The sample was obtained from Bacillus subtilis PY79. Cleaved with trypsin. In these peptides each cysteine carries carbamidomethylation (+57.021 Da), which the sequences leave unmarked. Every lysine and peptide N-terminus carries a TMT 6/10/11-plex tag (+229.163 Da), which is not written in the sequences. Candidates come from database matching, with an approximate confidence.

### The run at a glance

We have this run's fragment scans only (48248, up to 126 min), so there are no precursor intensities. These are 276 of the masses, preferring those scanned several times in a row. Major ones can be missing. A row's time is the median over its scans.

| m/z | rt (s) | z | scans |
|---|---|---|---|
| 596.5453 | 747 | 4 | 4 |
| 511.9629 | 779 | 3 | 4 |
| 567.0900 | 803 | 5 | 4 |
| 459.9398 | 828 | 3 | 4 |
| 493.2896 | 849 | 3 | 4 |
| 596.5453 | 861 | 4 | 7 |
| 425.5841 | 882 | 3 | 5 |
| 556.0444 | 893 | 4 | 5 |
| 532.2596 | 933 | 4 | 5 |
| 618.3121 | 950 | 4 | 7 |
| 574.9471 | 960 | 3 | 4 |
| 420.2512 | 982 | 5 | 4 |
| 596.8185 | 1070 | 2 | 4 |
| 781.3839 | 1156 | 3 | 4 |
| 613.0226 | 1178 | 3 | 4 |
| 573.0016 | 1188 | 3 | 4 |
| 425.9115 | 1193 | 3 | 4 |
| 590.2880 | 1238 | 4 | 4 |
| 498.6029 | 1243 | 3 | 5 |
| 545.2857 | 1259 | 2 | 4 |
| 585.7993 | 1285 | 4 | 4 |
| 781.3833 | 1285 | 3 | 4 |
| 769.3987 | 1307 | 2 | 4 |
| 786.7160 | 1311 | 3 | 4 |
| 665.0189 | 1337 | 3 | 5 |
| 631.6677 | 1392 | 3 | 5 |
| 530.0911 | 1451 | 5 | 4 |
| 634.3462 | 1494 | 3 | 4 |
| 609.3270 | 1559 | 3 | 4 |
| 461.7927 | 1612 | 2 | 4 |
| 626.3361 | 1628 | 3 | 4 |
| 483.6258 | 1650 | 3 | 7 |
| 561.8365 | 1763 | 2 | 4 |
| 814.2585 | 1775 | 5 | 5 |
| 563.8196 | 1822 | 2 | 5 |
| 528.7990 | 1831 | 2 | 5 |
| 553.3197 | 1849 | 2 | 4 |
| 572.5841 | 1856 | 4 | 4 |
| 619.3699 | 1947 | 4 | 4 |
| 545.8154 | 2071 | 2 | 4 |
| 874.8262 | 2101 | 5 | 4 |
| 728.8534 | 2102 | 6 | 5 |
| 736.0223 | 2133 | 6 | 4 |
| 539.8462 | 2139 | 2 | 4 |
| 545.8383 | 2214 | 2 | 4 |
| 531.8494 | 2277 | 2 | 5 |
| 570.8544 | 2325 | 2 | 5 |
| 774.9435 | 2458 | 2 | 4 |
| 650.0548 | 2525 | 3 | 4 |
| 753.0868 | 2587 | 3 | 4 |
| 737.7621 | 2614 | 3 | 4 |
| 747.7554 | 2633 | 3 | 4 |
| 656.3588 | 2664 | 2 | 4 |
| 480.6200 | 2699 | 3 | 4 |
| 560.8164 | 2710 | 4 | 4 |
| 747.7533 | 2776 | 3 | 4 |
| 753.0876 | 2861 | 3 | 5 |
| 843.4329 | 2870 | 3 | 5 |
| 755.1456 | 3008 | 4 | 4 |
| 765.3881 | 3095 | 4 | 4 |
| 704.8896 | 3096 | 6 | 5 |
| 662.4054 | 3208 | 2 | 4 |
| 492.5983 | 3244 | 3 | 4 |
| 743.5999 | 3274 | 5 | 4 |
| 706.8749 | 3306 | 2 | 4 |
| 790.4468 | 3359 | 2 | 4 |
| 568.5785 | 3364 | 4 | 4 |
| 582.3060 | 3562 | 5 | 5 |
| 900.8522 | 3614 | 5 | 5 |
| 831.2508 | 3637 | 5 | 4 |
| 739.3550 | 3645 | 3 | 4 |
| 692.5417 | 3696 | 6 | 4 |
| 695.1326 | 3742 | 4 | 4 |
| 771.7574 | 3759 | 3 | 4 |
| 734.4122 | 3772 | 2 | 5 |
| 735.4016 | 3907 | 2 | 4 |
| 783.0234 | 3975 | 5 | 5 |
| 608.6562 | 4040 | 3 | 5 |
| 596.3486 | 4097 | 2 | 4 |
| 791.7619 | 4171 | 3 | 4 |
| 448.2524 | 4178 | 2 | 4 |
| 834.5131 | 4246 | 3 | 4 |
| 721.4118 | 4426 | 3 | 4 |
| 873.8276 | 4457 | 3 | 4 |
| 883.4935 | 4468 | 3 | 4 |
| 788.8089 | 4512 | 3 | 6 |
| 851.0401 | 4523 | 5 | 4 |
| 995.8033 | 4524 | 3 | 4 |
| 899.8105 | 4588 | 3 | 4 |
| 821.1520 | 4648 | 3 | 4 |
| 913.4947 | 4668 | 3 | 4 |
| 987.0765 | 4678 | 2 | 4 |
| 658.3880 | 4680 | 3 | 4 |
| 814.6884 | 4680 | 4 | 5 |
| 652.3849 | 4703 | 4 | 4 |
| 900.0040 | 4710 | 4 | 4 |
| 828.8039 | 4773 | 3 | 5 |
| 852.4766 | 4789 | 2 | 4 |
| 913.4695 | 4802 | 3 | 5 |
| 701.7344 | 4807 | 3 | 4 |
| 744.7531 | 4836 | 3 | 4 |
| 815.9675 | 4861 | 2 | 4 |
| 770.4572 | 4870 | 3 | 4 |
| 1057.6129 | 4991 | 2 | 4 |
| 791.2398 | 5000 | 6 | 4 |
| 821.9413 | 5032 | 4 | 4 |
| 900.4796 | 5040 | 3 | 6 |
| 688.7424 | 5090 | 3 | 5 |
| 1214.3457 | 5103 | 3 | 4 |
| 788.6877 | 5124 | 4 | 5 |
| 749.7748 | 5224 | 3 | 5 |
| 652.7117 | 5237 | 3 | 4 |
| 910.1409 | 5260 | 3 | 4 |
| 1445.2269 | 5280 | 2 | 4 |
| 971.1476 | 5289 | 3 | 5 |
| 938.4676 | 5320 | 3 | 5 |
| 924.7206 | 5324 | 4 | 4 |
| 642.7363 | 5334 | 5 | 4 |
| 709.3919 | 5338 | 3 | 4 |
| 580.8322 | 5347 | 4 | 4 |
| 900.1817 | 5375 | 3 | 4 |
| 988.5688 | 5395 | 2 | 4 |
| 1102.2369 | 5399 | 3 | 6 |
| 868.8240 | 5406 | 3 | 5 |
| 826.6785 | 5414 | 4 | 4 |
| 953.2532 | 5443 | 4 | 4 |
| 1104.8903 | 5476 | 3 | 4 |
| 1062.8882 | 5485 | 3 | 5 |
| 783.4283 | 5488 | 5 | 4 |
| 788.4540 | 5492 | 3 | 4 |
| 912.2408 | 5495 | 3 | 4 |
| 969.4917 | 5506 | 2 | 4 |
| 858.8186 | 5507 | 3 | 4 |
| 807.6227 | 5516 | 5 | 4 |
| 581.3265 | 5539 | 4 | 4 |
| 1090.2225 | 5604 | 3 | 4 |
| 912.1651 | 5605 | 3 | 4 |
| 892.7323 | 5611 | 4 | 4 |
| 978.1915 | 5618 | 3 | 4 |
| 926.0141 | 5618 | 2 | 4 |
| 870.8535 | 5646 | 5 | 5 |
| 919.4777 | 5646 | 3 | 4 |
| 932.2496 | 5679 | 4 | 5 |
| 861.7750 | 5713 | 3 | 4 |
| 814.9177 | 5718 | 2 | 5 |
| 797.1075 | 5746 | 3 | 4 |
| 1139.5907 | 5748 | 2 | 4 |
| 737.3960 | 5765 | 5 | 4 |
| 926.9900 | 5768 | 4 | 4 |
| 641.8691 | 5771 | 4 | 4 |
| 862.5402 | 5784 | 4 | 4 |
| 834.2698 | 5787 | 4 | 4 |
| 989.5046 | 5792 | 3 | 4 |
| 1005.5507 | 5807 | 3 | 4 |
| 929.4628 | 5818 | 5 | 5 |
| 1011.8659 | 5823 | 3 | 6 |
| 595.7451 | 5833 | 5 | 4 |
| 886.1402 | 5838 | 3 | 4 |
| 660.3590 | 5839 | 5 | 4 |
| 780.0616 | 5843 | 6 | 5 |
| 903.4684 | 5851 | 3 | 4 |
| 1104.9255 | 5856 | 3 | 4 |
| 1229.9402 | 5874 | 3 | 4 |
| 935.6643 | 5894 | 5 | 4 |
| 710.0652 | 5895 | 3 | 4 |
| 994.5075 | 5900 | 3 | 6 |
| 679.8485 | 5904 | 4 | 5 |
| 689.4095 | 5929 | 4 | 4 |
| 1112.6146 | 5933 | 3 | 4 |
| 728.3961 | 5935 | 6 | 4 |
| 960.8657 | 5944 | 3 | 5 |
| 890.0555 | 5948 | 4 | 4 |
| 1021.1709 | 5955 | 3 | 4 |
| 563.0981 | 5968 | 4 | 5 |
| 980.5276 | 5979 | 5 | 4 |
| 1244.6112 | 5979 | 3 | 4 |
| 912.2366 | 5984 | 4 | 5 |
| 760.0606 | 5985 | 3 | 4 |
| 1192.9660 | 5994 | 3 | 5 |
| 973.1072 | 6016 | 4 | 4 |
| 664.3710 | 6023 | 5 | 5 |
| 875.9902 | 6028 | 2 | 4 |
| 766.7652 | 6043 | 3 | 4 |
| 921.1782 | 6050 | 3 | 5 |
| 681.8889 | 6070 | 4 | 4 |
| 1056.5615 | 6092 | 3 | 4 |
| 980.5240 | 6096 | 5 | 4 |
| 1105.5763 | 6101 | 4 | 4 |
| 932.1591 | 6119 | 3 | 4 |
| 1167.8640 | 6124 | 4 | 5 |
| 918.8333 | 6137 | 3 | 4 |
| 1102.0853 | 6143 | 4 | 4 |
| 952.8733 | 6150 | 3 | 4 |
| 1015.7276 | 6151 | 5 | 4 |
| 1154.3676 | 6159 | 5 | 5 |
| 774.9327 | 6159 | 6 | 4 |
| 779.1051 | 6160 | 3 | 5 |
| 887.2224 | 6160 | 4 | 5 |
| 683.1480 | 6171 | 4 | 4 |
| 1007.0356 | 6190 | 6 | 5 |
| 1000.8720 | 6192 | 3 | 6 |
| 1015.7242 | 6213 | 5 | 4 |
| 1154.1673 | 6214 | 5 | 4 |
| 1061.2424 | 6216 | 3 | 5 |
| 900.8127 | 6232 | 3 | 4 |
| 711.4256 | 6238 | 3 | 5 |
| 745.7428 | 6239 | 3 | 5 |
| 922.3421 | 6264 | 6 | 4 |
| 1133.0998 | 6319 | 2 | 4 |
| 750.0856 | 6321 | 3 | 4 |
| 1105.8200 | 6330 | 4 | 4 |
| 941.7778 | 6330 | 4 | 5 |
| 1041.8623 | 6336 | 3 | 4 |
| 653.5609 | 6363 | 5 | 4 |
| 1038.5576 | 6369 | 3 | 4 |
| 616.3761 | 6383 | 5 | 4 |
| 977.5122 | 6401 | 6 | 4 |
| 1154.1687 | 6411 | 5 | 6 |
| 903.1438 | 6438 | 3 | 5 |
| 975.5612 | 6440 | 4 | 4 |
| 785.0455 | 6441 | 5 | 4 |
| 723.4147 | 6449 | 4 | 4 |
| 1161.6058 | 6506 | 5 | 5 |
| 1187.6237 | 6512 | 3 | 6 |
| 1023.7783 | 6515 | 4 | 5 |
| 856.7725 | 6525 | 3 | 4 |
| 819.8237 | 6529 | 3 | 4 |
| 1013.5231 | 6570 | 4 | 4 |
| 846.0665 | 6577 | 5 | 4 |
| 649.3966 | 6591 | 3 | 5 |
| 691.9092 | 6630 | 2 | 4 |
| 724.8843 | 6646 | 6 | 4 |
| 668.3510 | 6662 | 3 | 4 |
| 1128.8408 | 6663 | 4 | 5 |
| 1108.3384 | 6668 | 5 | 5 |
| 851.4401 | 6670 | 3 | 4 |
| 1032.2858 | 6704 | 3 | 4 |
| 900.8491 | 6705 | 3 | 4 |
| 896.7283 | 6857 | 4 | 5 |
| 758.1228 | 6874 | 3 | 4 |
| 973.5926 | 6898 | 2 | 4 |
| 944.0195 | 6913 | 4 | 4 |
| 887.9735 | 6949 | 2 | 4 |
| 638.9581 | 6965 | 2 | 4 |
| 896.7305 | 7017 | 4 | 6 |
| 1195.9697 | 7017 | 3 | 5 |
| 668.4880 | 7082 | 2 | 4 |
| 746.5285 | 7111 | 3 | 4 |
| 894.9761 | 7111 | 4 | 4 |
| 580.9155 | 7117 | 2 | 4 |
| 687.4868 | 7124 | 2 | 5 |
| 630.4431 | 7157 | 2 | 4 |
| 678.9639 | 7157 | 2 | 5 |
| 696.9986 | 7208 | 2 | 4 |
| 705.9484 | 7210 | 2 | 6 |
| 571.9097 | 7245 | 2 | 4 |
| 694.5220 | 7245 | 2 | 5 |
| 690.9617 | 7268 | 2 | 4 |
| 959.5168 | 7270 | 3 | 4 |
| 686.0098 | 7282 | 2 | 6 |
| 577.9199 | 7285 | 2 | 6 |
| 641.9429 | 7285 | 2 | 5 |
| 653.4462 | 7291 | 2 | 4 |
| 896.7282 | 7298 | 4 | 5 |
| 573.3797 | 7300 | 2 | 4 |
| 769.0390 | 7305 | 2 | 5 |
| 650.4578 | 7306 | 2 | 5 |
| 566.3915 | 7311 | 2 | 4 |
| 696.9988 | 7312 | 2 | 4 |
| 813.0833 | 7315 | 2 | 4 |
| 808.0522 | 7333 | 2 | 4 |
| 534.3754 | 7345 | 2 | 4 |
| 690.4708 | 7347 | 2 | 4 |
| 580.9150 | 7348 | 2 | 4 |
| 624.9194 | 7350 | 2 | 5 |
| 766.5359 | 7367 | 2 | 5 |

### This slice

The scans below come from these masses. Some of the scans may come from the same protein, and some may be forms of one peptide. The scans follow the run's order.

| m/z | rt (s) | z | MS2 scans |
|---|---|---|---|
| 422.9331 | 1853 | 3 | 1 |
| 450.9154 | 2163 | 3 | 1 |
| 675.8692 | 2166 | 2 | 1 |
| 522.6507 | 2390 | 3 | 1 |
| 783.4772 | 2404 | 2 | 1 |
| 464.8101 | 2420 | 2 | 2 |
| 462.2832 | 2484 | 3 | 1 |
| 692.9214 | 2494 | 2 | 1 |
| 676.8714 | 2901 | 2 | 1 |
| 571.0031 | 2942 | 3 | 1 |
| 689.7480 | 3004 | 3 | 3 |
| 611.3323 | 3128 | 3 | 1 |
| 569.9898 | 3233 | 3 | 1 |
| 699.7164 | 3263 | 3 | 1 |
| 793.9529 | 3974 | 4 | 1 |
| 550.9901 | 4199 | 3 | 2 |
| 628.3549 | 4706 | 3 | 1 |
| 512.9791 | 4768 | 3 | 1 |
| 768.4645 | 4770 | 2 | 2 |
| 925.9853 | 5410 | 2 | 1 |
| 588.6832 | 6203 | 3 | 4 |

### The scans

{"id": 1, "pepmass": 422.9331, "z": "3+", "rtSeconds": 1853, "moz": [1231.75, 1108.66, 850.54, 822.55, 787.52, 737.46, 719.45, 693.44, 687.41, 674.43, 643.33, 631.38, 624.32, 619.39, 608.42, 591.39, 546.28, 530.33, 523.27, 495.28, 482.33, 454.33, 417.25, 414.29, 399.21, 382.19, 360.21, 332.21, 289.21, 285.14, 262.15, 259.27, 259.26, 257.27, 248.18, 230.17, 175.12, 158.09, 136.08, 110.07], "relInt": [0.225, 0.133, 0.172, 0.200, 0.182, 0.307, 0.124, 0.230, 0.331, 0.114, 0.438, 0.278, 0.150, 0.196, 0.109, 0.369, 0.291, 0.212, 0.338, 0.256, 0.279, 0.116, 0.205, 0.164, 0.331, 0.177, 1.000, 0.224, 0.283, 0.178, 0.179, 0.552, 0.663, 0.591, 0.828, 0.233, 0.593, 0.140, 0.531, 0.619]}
Peak labels: 110.07: H immonium, 175.12: y(1)+, 737.46: b(4)+, 482.33: b(2)-NH3+, 631.38: y(5)+, 230.17: cleaved tag, 530.33: y(4)+, 417.25: y(3)+, 822.55: a(5)+, 619.39: b(3)-NH3+, 850.54: b(5)+, 158.09: y(1)-NH3+, 719.45: b(4)-H2O+, 608.42: a(3)+
Peptide: RLHTILER, probability 99%
From: ATP-dependent protease ATPase subunit ClpY (clpY, P39778)

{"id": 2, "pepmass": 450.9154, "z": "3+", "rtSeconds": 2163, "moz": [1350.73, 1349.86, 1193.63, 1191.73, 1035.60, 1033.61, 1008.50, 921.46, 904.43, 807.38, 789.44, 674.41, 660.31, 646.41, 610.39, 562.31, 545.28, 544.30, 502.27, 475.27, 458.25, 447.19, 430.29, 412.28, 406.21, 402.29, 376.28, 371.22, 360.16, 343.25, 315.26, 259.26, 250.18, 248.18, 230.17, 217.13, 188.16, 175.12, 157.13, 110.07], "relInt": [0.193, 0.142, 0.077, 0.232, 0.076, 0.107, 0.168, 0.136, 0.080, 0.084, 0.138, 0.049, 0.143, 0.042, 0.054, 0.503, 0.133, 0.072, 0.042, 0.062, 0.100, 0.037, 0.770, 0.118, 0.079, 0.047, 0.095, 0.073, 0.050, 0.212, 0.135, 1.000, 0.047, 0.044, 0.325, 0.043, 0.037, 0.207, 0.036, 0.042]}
Peak labels: 430.29: b(2)+, 562.31: y(5)+, 230.17: cleaved tag, 343.25: b(1)+, 175.12: y(1)+, 1350.73: p+, 660.31: y(6)-NH3+, 789.44: b(5)+, 921.46: y(8)+, 315.26: a(1)+, 545.28: y(5)-NH3+, 412.28: b(2)-H2O+, 458.25: y(4)-NH3+, 807.38: y(7)-NH3+, 904.43: y(8)-NH3+, 371.22: y(3)-NH3+, 544.30: y(5)-H2O+, 475.27: y(4)+, 360.16: internal PFD, 674.41: b(4)+, 402.29: a(2)+, 646.41: a(4)+, 447.19: internal SPFD
Peptide: ISPFDSSGRR, probability 99%
From: Peptide chain release factor 2 (prfB, P28367)

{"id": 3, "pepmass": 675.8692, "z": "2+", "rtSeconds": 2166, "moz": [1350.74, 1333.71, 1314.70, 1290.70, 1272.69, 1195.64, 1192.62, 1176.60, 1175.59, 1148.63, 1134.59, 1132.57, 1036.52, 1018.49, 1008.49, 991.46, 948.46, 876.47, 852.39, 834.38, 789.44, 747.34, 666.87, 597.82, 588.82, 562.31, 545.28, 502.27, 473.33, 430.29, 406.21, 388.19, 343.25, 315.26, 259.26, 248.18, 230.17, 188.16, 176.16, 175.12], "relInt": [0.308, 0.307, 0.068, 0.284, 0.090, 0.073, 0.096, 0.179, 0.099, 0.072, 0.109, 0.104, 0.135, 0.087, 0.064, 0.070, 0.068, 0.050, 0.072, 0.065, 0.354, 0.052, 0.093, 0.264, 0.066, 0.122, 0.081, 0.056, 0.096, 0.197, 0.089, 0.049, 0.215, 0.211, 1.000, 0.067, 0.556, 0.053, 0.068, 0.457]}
Same neutral mass as scan 2, in a different charge state and at about the same time. Shared peaks include that scan's b(1)+, b(2)+, b(5)+, y(1)+ and y(5)+.
Peak labels: 230.17: cleaved tag, 175.12: y(1)+, 789.44: b(5)+, 1350.74: p+, 343.25: b(1)+, 315.26: a(1)+, 430.29: b(2)+, 562.31: y(5)+, 666.87: p-H2O++, 545.28: y(5)-NH3+, 991.46: y(9)-NH3+, 588.82: b(9)++, 1008.49: y(9)+, 876.47: b(6)+, 388.19: internal SSGR
Peptide: ISPFDSSGRR, probability 99%
From: Peptide chain release factor 2 (prfB, P28367)

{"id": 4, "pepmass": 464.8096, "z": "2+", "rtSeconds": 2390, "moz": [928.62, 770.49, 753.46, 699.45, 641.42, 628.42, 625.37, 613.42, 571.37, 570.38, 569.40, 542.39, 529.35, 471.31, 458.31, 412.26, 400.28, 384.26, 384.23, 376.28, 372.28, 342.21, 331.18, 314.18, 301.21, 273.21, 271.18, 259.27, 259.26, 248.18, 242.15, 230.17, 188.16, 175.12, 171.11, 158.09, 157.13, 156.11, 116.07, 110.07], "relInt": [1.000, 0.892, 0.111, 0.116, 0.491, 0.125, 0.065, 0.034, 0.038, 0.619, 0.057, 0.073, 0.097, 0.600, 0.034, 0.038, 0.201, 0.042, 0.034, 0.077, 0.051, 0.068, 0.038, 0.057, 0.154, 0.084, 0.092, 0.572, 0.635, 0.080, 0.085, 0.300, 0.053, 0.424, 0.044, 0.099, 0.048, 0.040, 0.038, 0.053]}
Peak labels: 928.62: p+, 570.38: b(4)+, 471.31: b(3)+, 641.42: b(5)+, 175.12: y(1)+, 230.17: cleaved tag, 400.28: b(2)+, 301.21: b(1)+, 628.42: y(6)+, 158.09: y(1)-NH3+, 529.35: y(5)+, 271.18: y(2)-NH3+, 242.15: internal AVA, 273.21: a(1)+, 542.39: a(4)+, 342.21: y(3)-NH3+, 372.28: a(2)+, 171.11: internal VA, 613.42: a(5)+, 458.31: y(4)+
Peptide: AVAVALR, probability 99%
From: ATP-dependent protease ATPase subunit ClpY (clpY, P39778)

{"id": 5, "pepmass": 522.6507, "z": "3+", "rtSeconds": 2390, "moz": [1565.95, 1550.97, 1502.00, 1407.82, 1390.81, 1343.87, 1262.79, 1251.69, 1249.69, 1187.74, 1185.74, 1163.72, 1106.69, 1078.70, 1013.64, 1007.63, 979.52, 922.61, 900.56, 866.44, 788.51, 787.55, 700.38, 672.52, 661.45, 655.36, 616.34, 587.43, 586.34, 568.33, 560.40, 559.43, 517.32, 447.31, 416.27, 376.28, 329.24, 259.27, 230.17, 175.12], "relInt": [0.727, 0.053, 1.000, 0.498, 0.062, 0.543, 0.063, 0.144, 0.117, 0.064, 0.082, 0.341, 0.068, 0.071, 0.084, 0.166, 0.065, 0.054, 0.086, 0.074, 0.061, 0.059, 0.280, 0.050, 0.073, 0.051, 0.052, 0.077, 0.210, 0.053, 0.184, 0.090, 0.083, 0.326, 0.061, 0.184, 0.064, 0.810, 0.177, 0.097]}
Peak labels: 1565.95: p+, 1163.72: b(7)+, 230.17: cleaved tag, 1007.63: b(5)+, 175.12: y(1)+, 559.43: a(1)+, 587.43: b(1)+, 866.44: y(8)+, 979.52: y(9)+, 1262.79: b(8)+, 787.55: b(3)+, 616.34: y(6)+, 672.52: a(2)+
Peptide: KISYGVGVER, probability 99%
From: Large ribosomal subunit protein bL19 (rplS, O31742)

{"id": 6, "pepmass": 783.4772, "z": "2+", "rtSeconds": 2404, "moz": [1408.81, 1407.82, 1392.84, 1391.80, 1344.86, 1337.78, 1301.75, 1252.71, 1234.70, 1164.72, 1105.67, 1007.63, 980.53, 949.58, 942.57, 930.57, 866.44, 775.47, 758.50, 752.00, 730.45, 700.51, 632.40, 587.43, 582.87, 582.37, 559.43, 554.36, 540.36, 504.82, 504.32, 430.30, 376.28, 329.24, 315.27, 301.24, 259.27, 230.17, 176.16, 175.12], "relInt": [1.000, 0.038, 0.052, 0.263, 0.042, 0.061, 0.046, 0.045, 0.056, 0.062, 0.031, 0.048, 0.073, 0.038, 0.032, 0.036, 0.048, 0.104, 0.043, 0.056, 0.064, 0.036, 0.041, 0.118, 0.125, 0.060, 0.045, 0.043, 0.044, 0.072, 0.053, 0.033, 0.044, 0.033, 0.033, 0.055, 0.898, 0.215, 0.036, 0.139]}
Same neutral mass as scan 5, at another charge and at about the same time. Recurring here: scan 5's b(1)+, b(5)+, y(1)+ and y(8)+.
Peak labels: 230.17: cleaved tag, 175.12: y(1)+, 587.43: b(1)+, 582.37: b(7)++, 504.32: b(5)++, 1007.63: b(5)+, 866.44: y(8)+, 559.43: a(1)+, 700.51: b(2)+
Peptide: KISYGVGVER, probability 90%
From: Large ribosomal subunit protein bL19 (rplS, O31742)

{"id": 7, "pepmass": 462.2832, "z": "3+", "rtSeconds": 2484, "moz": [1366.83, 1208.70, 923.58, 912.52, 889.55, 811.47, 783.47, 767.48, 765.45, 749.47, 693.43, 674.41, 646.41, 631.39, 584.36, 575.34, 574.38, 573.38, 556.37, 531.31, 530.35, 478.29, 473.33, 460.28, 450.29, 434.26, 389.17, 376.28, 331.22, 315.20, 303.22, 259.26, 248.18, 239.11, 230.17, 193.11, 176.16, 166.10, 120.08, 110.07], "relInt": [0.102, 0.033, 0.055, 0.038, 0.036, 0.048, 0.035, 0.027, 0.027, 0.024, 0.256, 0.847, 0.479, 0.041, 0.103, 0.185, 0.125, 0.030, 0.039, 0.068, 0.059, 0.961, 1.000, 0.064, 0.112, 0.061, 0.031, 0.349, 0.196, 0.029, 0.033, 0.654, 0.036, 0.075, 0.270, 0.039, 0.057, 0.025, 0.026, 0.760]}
Peak labels: 473.33: y(2)+, 478.29: b(2)+, 674.41: b(4)+, 110.07: H immonium, 646.41: a(4)+, 376.28: y(1)+, 230.17: cleaved tag, 693.43: y(4)-H2O+, 331.22: b(1)+, 575.34: b(3)+, 574.38: y(3)+, 450.29: a(2)+, 239.11: internal HT, 460.28: b(2)-H2O+, 811.47: b(5)+, 556.37: y(3)-H2O+, 912.52: b(6)+, 889.55: y(6)-H2O+, 783.47: a(5)+, 303.22: a(1)+, 120.08: F immonium
Peptide: TFPVHTPK, probability 99%
From: Large ribosomal subunit protein bL19 (rplS, O31742)

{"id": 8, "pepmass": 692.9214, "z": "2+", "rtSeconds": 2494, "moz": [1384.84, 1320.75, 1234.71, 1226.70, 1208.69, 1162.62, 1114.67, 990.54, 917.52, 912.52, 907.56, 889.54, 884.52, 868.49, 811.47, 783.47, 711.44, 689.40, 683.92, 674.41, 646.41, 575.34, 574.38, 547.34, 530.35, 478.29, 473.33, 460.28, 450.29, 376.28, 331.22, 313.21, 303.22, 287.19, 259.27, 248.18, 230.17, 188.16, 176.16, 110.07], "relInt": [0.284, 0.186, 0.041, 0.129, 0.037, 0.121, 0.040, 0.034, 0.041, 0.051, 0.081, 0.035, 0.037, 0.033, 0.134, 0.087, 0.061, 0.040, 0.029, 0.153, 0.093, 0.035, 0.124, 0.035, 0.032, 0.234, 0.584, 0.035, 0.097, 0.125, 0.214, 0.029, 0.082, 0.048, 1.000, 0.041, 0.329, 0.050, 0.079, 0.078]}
The same neutral mass as scan 7, in a different charge state and at about the same time. Recurring here: that scan's b(2)+, b(3)+, b(4)+, b(5)+, b(6)+, y(1)+, y(2)+ and y(3)+.
Peak labels: 473.33: y(2)+, 230.17: cleaved tag, 1384.84: p+, 478.29: b(2)+, 331.22: b(1)+, 674.41: b(4)+, 811.47: b(5)+, 376.28: y(1)+, 574.38: y(3)+, 450.29: a(2)+, 646.41: a(4)+, 783.47: a(5)+, 303.22: a(1)+, 907.56: y(6)+, 110.07: H immonium, 711.44: y(4)+, 912.52: b(6)+, 884.52: a(6)+, 575.34: b(3)+, 460.28: b(2)-H2O+, 547.34: a(3)+, 889.54: y(6)-H2O+, 683.92: p-H2O++
Peptide: TFPVHTPK, probability 99%
From: Large ribosomal subunit protein bL19 (rplS, O31742)

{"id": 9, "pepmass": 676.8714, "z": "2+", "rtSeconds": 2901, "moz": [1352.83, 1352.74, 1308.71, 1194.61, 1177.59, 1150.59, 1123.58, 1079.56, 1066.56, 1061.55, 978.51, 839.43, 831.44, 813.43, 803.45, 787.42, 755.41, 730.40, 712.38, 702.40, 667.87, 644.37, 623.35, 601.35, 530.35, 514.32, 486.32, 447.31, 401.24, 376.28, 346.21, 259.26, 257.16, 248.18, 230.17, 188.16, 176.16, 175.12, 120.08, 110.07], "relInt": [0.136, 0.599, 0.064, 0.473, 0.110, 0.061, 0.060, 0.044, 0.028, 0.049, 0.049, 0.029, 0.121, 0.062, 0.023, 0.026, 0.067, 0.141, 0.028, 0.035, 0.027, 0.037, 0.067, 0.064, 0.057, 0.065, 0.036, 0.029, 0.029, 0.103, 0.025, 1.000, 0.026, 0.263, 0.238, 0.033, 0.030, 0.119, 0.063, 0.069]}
Peak labels: 1352.74: p+, 230.17: cleaved tag, 730.40: b(6)+, 831.44: b(7)+, 175.12: y(1)+, 623.35: y(5)+, 514.32: b(4)+, 601.35: b(5)+, 120.08: F immonium, 813.43: b(7)-H2O+, 978.51: b(8)+, 1061.55: b(9)-H2O+, 1079.56: b(9)+, 486.32: a(4)+, 702.40: a(6)+, 839.43: y(7)+, 401.24: b(3)+, 1066.56: y(10)+, 712.38: b(6)-H2O+, 667.87: p-H2O++, 257.16: y(2)-NH3+, 803.45: a(7)+
Peptide: GGGISETFTVR, probability 99%
From: Large ribosomal subunit protein bL19 (rplS, O31742)

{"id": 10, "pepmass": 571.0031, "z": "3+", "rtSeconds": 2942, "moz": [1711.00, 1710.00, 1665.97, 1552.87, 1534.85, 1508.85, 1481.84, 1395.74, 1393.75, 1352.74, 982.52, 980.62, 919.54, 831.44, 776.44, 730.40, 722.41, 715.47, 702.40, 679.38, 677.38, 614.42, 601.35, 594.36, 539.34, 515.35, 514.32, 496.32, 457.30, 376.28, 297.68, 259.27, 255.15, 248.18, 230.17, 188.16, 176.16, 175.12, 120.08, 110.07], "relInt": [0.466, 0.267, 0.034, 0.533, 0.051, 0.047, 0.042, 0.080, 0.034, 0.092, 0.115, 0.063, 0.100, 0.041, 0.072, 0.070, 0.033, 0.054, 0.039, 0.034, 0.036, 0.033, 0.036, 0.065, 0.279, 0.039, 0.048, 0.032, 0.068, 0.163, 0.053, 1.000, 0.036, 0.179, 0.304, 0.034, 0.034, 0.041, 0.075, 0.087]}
Peak labels: 1711.00: p+ M+1, 230.17: cleaved tag, 1710.00: p+, 376.28: y(1)+, 120.08: F immonium, 730.40: b(6)+, 980.62: y(6)+, 715.47: y(4)-NH3+, 514.32: b(4)+, 831.44: b(7)+, 702.40: a(6)+, 515.35: y(2)-NH3+, 601.35: b(5)+, 614.42: y(3)-NH3+
Peptide: GGGISETFTVRK isolated at M+1, probability 90%
From: Large ribosomal subunit protein bL19 (rplS, O31742)

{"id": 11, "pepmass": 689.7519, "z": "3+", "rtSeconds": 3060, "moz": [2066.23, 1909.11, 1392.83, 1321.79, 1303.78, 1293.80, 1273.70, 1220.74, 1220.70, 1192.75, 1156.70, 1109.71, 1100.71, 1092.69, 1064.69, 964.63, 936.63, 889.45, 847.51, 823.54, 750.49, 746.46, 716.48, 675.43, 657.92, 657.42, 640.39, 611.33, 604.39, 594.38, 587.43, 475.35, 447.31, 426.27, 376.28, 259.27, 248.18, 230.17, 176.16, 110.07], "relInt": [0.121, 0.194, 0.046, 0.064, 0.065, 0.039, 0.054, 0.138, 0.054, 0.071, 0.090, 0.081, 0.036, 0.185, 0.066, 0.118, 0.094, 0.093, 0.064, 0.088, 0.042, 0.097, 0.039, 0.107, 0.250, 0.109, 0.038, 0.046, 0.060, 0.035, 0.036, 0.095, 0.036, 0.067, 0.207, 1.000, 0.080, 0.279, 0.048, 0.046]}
Peak labels: 230.17: cleaved tag, 376.28: y(1)+, 1092.69: b(5)+, 1220.74: b(6)+, 964.63: b(4)+, 657.42: y(4)-H2O+, 675.43: y(4)+, 746.46: y(5)+, 475.35: y(2)+, 936.63: a(4)+, 823.54: a(3)+, 1192.75: a(6)+, 426.27: b(3)++, 1064.69: a(5)+, 1303.78: b(7)-H2O+, 1321.79: b(7)+, 847.51: y(6)+, 604.39: y(3)+, 1392.83: b(8)+, 750.49: b(2)+, 1293.80: a(7)+, 587.43: b(1)+
Peptide: KYTLQQTAAEVK, probability 99%
From: Uncharacterized protein YoxC (yoxC, P28670)

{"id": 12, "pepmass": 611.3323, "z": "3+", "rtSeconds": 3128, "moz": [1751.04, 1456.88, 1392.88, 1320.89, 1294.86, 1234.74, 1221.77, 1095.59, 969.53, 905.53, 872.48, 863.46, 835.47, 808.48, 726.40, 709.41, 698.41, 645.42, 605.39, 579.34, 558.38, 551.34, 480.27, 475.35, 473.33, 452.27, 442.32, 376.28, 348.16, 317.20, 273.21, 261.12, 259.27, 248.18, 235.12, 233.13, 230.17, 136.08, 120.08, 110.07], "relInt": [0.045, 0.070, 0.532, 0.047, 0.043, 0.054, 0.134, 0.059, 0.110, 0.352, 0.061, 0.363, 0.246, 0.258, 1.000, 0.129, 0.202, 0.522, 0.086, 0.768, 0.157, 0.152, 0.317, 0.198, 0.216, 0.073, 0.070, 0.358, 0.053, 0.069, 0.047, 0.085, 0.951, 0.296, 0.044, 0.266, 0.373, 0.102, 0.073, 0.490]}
Peak labels: 726.40: b(4)+, 579.34: b(3)+, 645.42: y(4)-CH4SO+, 110.07: H immonium, 230.17: cleaved tag, 863.46: b(5)+, 376.28: y(1)+, 905.53: y(6)-CH4SO+, 480.27: b(2)+, 233.13: internal PY-CO, 808.48: y(5)-CH4SO+, 835.47: a(5)+, 698.41: a(4)+, 475.35: y(2)+, 558.38: y(3)-CH4SO+, 551.34: a(3)+, 709.41: y(4)+, 969.53: y(6)+, 136.08: Y immonium, 261.12: internal PY, 452.27: a(2)+, 120.08: F immonium, 317.20: b(1)+, 872.48: y(5)+, 348.16: internal PYS, 235.12: internal HP
Peptide: SYVFHPYSM(+15.99)VK, probability 99%
From: Peptide chain release factor 2 (prfB, P28367)

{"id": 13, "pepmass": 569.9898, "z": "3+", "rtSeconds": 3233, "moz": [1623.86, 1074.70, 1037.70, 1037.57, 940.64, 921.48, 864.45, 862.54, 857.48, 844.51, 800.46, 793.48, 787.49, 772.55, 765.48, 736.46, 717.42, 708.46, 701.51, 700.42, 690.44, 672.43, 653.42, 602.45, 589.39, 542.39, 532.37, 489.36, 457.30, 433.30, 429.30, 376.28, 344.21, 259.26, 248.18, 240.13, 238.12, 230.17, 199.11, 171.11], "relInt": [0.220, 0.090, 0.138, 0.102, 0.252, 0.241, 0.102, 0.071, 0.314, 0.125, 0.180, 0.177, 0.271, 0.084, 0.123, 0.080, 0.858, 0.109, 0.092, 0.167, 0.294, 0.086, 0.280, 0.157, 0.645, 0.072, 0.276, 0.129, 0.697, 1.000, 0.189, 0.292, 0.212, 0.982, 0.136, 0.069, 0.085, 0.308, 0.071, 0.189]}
Peak labels: 433.30: y(2)+, 717.42: b(4)+, 457.30: b(2)+, 589.39: y(4)+, 857.48: b(6)-CH4SO+, 230.17: cleaved tag, 690.44: y(5)+, 376.28: y(1)+, 653.42: b(4)-CH4SO+, 532.37: y(3)+, 787.49: y(6)+, 921.48: b(6)+, 344.21: b(1)+, 429.30: a(2)+, 171.11: internal PT-CO, 800.46: b(5)-CH4SO+, 844.51: y(7)+, 864.45: b(5)+, 672.43: y(5)-H2O+, 542.39: a(3)+, 199.11: internal PT
Peptide: NILM(+15.99)M(+15.99)GPTGVGK, probability 99%
From: ATP-dependent protease ATPase subunit ClpY (clpY, P39778)

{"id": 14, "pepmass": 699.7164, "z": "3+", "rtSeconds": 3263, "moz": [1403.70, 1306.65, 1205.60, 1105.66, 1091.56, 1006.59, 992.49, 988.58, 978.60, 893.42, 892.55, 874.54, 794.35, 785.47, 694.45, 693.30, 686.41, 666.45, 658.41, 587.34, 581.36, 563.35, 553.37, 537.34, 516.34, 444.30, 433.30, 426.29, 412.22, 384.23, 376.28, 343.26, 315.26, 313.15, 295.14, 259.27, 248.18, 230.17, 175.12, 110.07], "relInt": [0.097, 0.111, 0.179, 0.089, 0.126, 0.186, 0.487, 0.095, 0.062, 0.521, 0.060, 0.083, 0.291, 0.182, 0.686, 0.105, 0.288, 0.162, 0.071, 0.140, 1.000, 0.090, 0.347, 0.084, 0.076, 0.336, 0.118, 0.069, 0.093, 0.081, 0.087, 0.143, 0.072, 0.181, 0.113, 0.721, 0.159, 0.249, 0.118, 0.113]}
Peak labels: 581.36: b(3)+, 694.45: b(4)+, 893.42: y(7)+, 992.49: y(8)+, 553.37: a(3)+, 444.30: b(2)+, 794.35: y(6)+, 230.17: cleaved tag, 1006.59: b(7)+, 313.15: internal PTN, 1205.60: y(10)+, 666.45: a(4)+, 343.26: b(1)+, 1091.56: y(9)+, 175.12: y(1)+, 295.14: internal PTN-H2O, 110.07: H immonium, 1306.65: y(11)+, 693.30: y(5)+, 1403.70: y(12)+, 988.58: b(7)-H2O+, 412.22: internal PTNV, 563.35: b(3)-H2O+, 1105.66: b(8)+, 874.54: b(6)-H2O+, 315.26: a(1)+, 426.29: b(2)-H2O+, 978.60: a(7)+, 892.55: b(6)+
Peptide: ITHLPTNVVVTCQTER, probability 99%
From: Peptide chain release factor 2 (prfB, P28367)

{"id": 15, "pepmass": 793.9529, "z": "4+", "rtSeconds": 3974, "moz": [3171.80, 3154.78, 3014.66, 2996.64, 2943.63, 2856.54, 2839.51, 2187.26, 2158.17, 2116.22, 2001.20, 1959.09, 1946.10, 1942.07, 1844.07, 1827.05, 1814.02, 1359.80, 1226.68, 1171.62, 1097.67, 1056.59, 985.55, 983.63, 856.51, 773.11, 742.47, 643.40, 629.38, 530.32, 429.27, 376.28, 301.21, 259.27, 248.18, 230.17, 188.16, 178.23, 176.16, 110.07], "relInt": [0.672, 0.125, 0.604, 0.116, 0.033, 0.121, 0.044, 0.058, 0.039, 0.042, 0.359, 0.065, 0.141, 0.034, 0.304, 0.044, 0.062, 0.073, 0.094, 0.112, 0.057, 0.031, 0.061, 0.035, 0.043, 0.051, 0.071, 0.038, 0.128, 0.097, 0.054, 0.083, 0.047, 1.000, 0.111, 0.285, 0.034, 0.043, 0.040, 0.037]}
Peak labels: 230.17: cleaved tag, 629.38: b(4)+, 1171.62: b(9)+, 530.32: b(3)+, 376.28: y(1)+, 1359.80: y(7)+, 742.47: b(5)+, 1814.02: b(13)+, 985.55: b(7)+, 1097.67: y(5)+, 429.27: b(2)+, 773.11: y(14)+++, 301.21: b(1)+, 856.51: b(6)+, 983.63: y(4)+, 1056.59: b(8)+
Peptide: AQTVINEAN(+0.98)GLKDYVNSYKK, probability 98%
From: Peptide chain release factor 2 (prfB, P28367)

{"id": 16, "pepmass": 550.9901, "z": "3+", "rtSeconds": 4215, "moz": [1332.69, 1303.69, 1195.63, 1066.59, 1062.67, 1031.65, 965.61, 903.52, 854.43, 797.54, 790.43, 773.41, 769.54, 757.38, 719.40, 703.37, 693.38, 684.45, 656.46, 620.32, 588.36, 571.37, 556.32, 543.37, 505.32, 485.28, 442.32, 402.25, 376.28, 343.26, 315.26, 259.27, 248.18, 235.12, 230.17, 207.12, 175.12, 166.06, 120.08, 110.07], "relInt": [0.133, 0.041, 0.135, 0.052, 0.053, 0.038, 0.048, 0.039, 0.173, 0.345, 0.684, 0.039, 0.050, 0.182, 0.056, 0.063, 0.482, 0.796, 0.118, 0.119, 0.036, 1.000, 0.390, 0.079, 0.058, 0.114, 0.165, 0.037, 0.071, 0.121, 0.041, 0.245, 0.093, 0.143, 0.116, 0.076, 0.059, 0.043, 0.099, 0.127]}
Peak labels: 571.37: b(3)+, 684.45: b(4)+, 790.43: y(7)-CH4SO+, 693.38: y(6)-CH4SO+, 556.32: y(5)-CH4SO+, 797.54: b(5)+, 757.38: y(6)+, 854.43: y(7)+, 442.32: b(2)+, 235.12: internal PH, 110.07: H immonium, 343.26: b(1)+, 620.32: y(5)+, 656.46: a(4)+, 230.17: cleaved tag, 485.28: y(4)-CH4SO+, 543.37: a(3)+, 207.12: internal PH-CO, 175.12: y(1)+, 769.54: a(5)+, 315.26: a(1)+, 903.52: y(8)-CH4SO+, 1031.65: b(7)+, 402.25: y(3)+
Peptide: LVELLPHAM(+15.99)NLR, probability 99%
From: Putative carbonic anhydrase YtiB (ytiB, O34872)

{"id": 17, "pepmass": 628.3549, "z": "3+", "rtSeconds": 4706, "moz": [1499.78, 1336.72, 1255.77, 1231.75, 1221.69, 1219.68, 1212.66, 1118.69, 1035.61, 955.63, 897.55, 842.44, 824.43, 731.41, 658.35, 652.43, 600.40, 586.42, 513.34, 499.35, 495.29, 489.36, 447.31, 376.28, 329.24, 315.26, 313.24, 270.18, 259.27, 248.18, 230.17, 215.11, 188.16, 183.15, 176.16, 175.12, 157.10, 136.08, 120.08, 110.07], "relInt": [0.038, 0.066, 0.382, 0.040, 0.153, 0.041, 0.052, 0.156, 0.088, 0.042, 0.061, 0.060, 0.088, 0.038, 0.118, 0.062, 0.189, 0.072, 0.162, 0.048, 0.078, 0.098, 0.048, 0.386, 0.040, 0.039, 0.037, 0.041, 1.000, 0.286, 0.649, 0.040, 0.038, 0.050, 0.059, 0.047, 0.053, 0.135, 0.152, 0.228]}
Peak labels: 230.17: cleaved tag, 376.28: y(1)+, 110.07: H immonium, 120.08: F immonium, 136.08: Y immonium, 658.35: b(3)+, 489.36: y(2)+, 824.43: b(5)-H2O+, 495.29: b(2)+, 652.43: y(3)+, 842.44: b(5)+
Peptide: HQYPSLFEYLK, probability 99%
From: Spore germination protein A2 (gerAB, P07869)

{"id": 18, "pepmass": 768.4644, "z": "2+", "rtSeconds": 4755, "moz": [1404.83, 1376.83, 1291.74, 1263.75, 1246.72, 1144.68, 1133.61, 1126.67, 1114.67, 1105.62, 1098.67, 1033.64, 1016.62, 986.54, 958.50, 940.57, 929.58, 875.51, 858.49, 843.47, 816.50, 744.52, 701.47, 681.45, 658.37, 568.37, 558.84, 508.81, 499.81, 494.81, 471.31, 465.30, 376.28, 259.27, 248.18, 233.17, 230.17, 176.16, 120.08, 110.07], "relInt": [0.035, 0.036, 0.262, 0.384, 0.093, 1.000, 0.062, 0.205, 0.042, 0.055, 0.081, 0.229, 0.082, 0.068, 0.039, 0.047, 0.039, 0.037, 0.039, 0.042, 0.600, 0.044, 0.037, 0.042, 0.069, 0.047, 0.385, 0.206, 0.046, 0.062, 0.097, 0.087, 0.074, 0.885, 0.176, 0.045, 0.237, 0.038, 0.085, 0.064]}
Peak labels: 1144.68: b(6)+, 816.50: b(3)+, 1263.75: a(7)+, 1291.74: b(7)+, 230.17: cleaved tag, 508.81: b(5)++, 1126.67: b(6)-H2O+, 465.30: b(4)++, 120.08: F immonium, 1016.62: b(5)+, 499.81: b(5)-H2O++, 929.58: b(4)+, 701.47: b(2)+, 1376.83: a(8)+, 1404.83: b(8)+
Peptide: NKDLSQFIL, probability 99%
From: ATP-dependent protease ATPase subunit ClpY (clpY, P39778)

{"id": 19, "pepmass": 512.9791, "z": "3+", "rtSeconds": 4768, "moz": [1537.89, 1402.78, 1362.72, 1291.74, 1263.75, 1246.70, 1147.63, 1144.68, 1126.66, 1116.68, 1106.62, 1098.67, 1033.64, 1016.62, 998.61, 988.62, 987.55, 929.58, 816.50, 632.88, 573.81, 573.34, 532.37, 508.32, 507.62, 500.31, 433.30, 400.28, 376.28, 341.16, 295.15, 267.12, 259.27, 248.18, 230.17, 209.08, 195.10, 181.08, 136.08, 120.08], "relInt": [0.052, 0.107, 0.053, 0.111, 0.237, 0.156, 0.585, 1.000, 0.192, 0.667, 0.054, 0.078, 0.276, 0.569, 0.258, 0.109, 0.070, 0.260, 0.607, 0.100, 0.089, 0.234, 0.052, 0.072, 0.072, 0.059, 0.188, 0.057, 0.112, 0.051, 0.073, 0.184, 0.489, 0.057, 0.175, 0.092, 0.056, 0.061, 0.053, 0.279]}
Peak labels: 1144.68: b(6)+, 1116.68: a(6)+, 816.50: b(3)+, 1016.62: b(5)+, 120.08: F immonium, 929.58: b(4)+, 998.61: b(5)-H2O+, 1263.75: a(7)+, 1126.66: b(6)-H2O+, 230.17: cleaved tag, 1291.74: b(7)+, 988.62: a(5)+
Peptide: NKDLSQFIL isolated at M+1, probability 98%
From: ATP-dependent protease ATPase subunit ClpY (clpY, P39778)

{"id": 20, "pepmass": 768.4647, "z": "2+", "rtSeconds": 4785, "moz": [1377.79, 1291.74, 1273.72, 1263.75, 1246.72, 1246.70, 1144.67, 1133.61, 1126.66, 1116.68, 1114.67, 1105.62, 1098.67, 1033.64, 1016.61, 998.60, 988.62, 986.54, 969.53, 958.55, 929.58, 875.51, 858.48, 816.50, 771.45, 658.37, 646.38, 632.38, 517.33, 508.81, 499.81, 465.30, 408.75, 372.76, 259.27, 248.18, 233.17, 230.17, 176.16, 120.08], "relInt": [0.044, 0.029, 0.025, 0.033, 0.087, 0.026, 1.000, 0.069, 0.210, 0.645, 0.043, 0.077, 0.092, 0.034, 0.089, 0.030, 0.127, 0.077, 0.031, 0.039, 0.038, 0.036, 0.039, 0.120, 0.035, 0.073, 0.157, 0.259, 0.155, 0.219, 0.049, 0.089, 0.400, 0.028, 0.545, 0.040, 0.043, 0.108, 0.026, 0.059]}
Same precursor as scan 18 and at about the same time. Shared peaks include scan 18's b(3)+, b(4)+, b(4)++, b(5)+, b(5)++, b(6)+ and b(7)+.
Peak labels: 1144.67: b(6)+, 1116.68: a(6)+, 508.81: b(5)++, 1126.66: b(6)-H2O+, 646.38: b(7)++, 988.62: a(5)+, 816.50: b(3)+, 230.17: cleaved tag, 465.30: b(4)++, 1016.61: b(5)+, 120.08: F immonium, 499.81: b(5)-H2O++, 929.58: b(4)+, 1263.75: a(7)+, 998.60: b(5)-H2O+, 1291.74: b(7)+
Peptide: NKDLSQFIL, probability 99%
From: ATP-dependent protease ATPase subunit ClpY (clpY, P39778)

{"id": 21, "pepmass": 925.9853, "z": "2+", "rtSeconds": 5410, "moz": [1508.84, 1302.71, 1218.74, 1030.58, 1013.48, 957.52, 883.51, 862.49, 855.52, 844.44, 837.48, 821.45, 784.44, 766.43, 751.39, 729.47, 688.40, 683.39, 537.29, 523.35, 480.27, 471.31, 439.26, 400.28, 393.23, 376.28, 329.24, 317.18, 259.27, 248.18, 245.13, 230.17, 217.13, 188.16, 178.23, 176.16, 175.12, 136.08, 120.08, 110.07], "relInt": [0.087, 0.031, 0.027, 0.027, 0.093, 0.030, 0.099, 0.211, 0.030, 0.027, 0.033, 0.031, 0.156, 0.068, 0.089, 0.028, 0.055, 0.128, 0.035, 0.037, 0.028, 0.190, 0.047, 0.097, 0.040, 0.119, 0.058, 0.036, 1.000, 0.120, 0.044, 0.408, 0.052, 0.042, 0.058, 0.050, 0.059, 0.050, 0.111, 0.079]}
Peak labels: 230.17: cleaved tag, 376.28: y(1)+, 120.08: F immonium, 1013.48: b(7)+, 751.39: b(5)+, 136.08: Y immonium, 393.23: b(1)+, 523.35: y(2)+, 537.29: b(3)+, 837.48: y(4)+, 480.27: b(2)+
Peptide: YSGVDFDQWFK isolated at M+1, probability 85%
From: Putative carbonic anhydrase YtiB (ytiB, O34872)

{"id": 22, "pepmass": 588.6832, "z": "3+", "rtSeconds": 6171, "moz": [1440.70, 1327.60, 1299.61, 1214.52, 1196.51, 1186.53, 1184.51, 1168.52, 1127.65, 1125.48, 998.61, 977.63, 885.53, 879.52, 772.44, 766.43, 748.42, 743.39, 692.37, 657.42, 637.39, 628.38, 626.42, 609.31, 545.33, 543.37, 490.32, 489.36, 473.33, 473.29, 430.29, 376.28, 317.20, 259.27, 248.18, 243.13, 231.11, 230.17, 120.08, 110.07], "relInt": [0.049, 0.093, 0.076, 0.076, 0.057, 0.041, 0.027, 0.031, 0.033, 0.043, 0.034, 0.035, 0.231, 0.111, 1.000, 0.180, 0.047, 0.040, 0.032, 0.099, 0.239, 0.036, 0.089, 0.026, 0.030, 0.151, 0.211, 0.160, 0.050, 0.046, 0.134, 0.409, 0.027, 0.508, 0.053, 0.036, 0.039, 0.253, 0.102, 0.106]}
Peak labels: 772.44: b(5)+, 376.28: y(1)+, 230.17: cleaved tag, 637.39: y(3)+, 885.53: b(6)+, 490.32: y(2)+, 766.43: y(4)+, 543.37: b(3)+, 430.29: b(2)+, 879.52: y(5)+, 120.08: F immonium, 657.42: b(4)+, 748.42: y(4)-H2O+, 473.29: y(2)-NH3+, 243.13: internal LE, 998.61: b(7)+, 1127.65: b(8)+, 317.20: b(1)+
Peptide: SLLNDILEFNK, probability 99%
From: Putative carbonic anhydrase YtiB (ytiB, O34872)

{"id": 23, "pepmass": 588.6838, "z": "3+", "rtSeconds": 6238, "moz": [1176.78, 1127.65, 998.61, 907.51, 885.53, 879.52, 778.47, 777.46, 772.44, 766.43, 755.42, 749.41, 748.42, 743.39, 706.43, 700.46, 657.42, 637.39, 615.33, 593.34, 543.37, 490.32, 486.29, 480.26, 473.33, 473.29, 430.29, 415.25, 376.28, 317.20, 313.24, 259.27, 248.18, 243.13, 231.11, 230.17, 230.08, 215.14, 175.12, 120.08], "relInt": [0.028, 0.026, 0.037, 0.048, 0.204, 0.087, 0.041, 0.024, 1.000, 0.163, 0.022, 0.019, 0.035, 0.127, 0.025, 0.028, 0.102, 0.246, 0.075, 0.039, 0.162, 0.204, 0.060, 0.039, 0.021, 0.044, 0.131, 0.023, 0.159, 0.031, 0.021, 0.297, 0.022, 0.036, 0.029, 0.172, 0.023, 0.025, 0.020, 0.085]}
The same precursor as scan 22. Recurring here: scan 22's b(6)+, b(7)+, b(8)+, y(1)+, y(2)+, y(3)+, y(4)+ and y(5)+.
Peak labels: 772.44: b(5)+, 637.39: y(3)+, 490.32: y(2)+, 885.53: b(6)+, 230.17: cleaved tag, 766.43: y(4)+, 543.37: b(3)+, 376.28: y(1)+, 430.29: b(2)+, 657.42: b(4)+, 879.52: y(5)+, 120.08: F immonium, 473.29: y(2)-NH3+, 998.61: b(7)+, 243.13: internal LE, 748.42: y(4)-H2O+, 317.20: b(1)+, 1127.65: b(8)+, 215.14: internal LE-CO, 230.08: internal ND, 755.42: b(5)-NH3+
Peptide: SLLNDILEFNK, probability 99%
From: Putative carbonic anhydrase YtiB (ytiB, O34872)
Apparently also in the isolation window: QGAEQIEAILASFR, 3+, precursor 587.99. Ions: 175.12: y(1)+, 415.25: b(2)+, 480.26: y(4)+, 486.29: b(3)+, 593.34: y(5)+, 615.33: b(4)+, 706.43: y(6)+, 743.39: b(5)+, 777.46: y(7)+

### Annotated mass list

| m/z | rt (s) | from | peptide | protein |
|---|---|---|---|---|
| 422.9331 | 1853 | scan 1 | RLHTILER | clpY |
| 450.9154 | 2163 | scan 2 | ISPFDSSGRR | prfB |
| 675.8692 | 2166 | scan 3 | ISPFDSSGRR | prfB |
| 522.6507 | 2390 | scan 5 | KISYGVGVER | rplS |
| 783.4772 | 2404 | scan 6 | KISYGVGVER | rplS |
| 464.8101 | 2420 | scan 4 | AVAVALR | clpY |
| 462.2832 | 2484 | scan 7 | TFPVHTPK | rplS |
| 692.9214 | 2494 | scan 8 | TFPVHTPK | rplS |
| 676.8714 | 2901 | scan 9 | GGGISETFTVR | rplS |
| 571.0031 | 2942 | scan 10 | GGGISETFTVRK isolated at M+1 | rplS |
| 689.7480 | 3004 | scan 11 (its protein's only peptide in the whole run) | KYTLQQTAAEVK | yoxC (rests on one peptide) |
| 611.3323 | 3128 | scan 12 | SYVFHPYSM(+15.99)VK | prfB |
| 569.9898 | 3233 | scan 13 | NILM(+15.99)M(+15.99)GPTGVGK | clpY |
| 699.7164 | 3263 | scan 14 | ITHLPTNVVVTCQTER | prfB |
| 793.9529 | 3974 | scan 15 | AQTVINEAN(+0.98)GLKDYVNSYKK | prfB |
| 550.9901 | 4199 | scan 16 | LVELLPHAM(+15.99)NLR | ytiB |
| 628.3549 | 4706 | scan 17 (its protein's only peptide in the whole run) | HQYPSLFEYLK | gerAB (rests on one peptide) |
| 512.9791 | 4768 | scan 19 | NKDLSQFIL isolated at M+1 | clpY |
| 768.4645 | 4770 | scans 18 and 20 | NKDLSQFIL | clpY |
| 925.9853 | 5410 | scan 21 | YSGVDFDQWFK isolated at M+1 | ytiB |
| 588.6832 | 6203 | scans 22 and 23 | SLLNDILEFNK | ytiB |

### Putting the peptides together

- Scans 1, 4, 13, 18, 19 and 20: 4 peptides of ATP-dependent protease ATPase subunit ClpY (clpY, P39778). These scans cover residues 28-34, 54-65, 418-425 and 459-467 of its 467 residues.
- Scans 2, 3, 12, 14 and 15: 4 peptides of Peptide chain release factor 2 (prfB, P28367). These scans cover residues 52-71, 203-212, 262-277 and 324-334 of its 366 residues.
- Scans 5, 6, 7, 8, 9 and 10: 4 peptides of Large ribosomal subunit protein bL19 (rplS, O31742). These scans cover residues 52-80 of its 115 residues.
- Scans 16, 21, 22 and 23: 3 peptides of Putative carbonic anhydrase YtiB (ytiB, O34872). These scans cover residues 2-12, 43-54 and 128-138 of its 187 residues.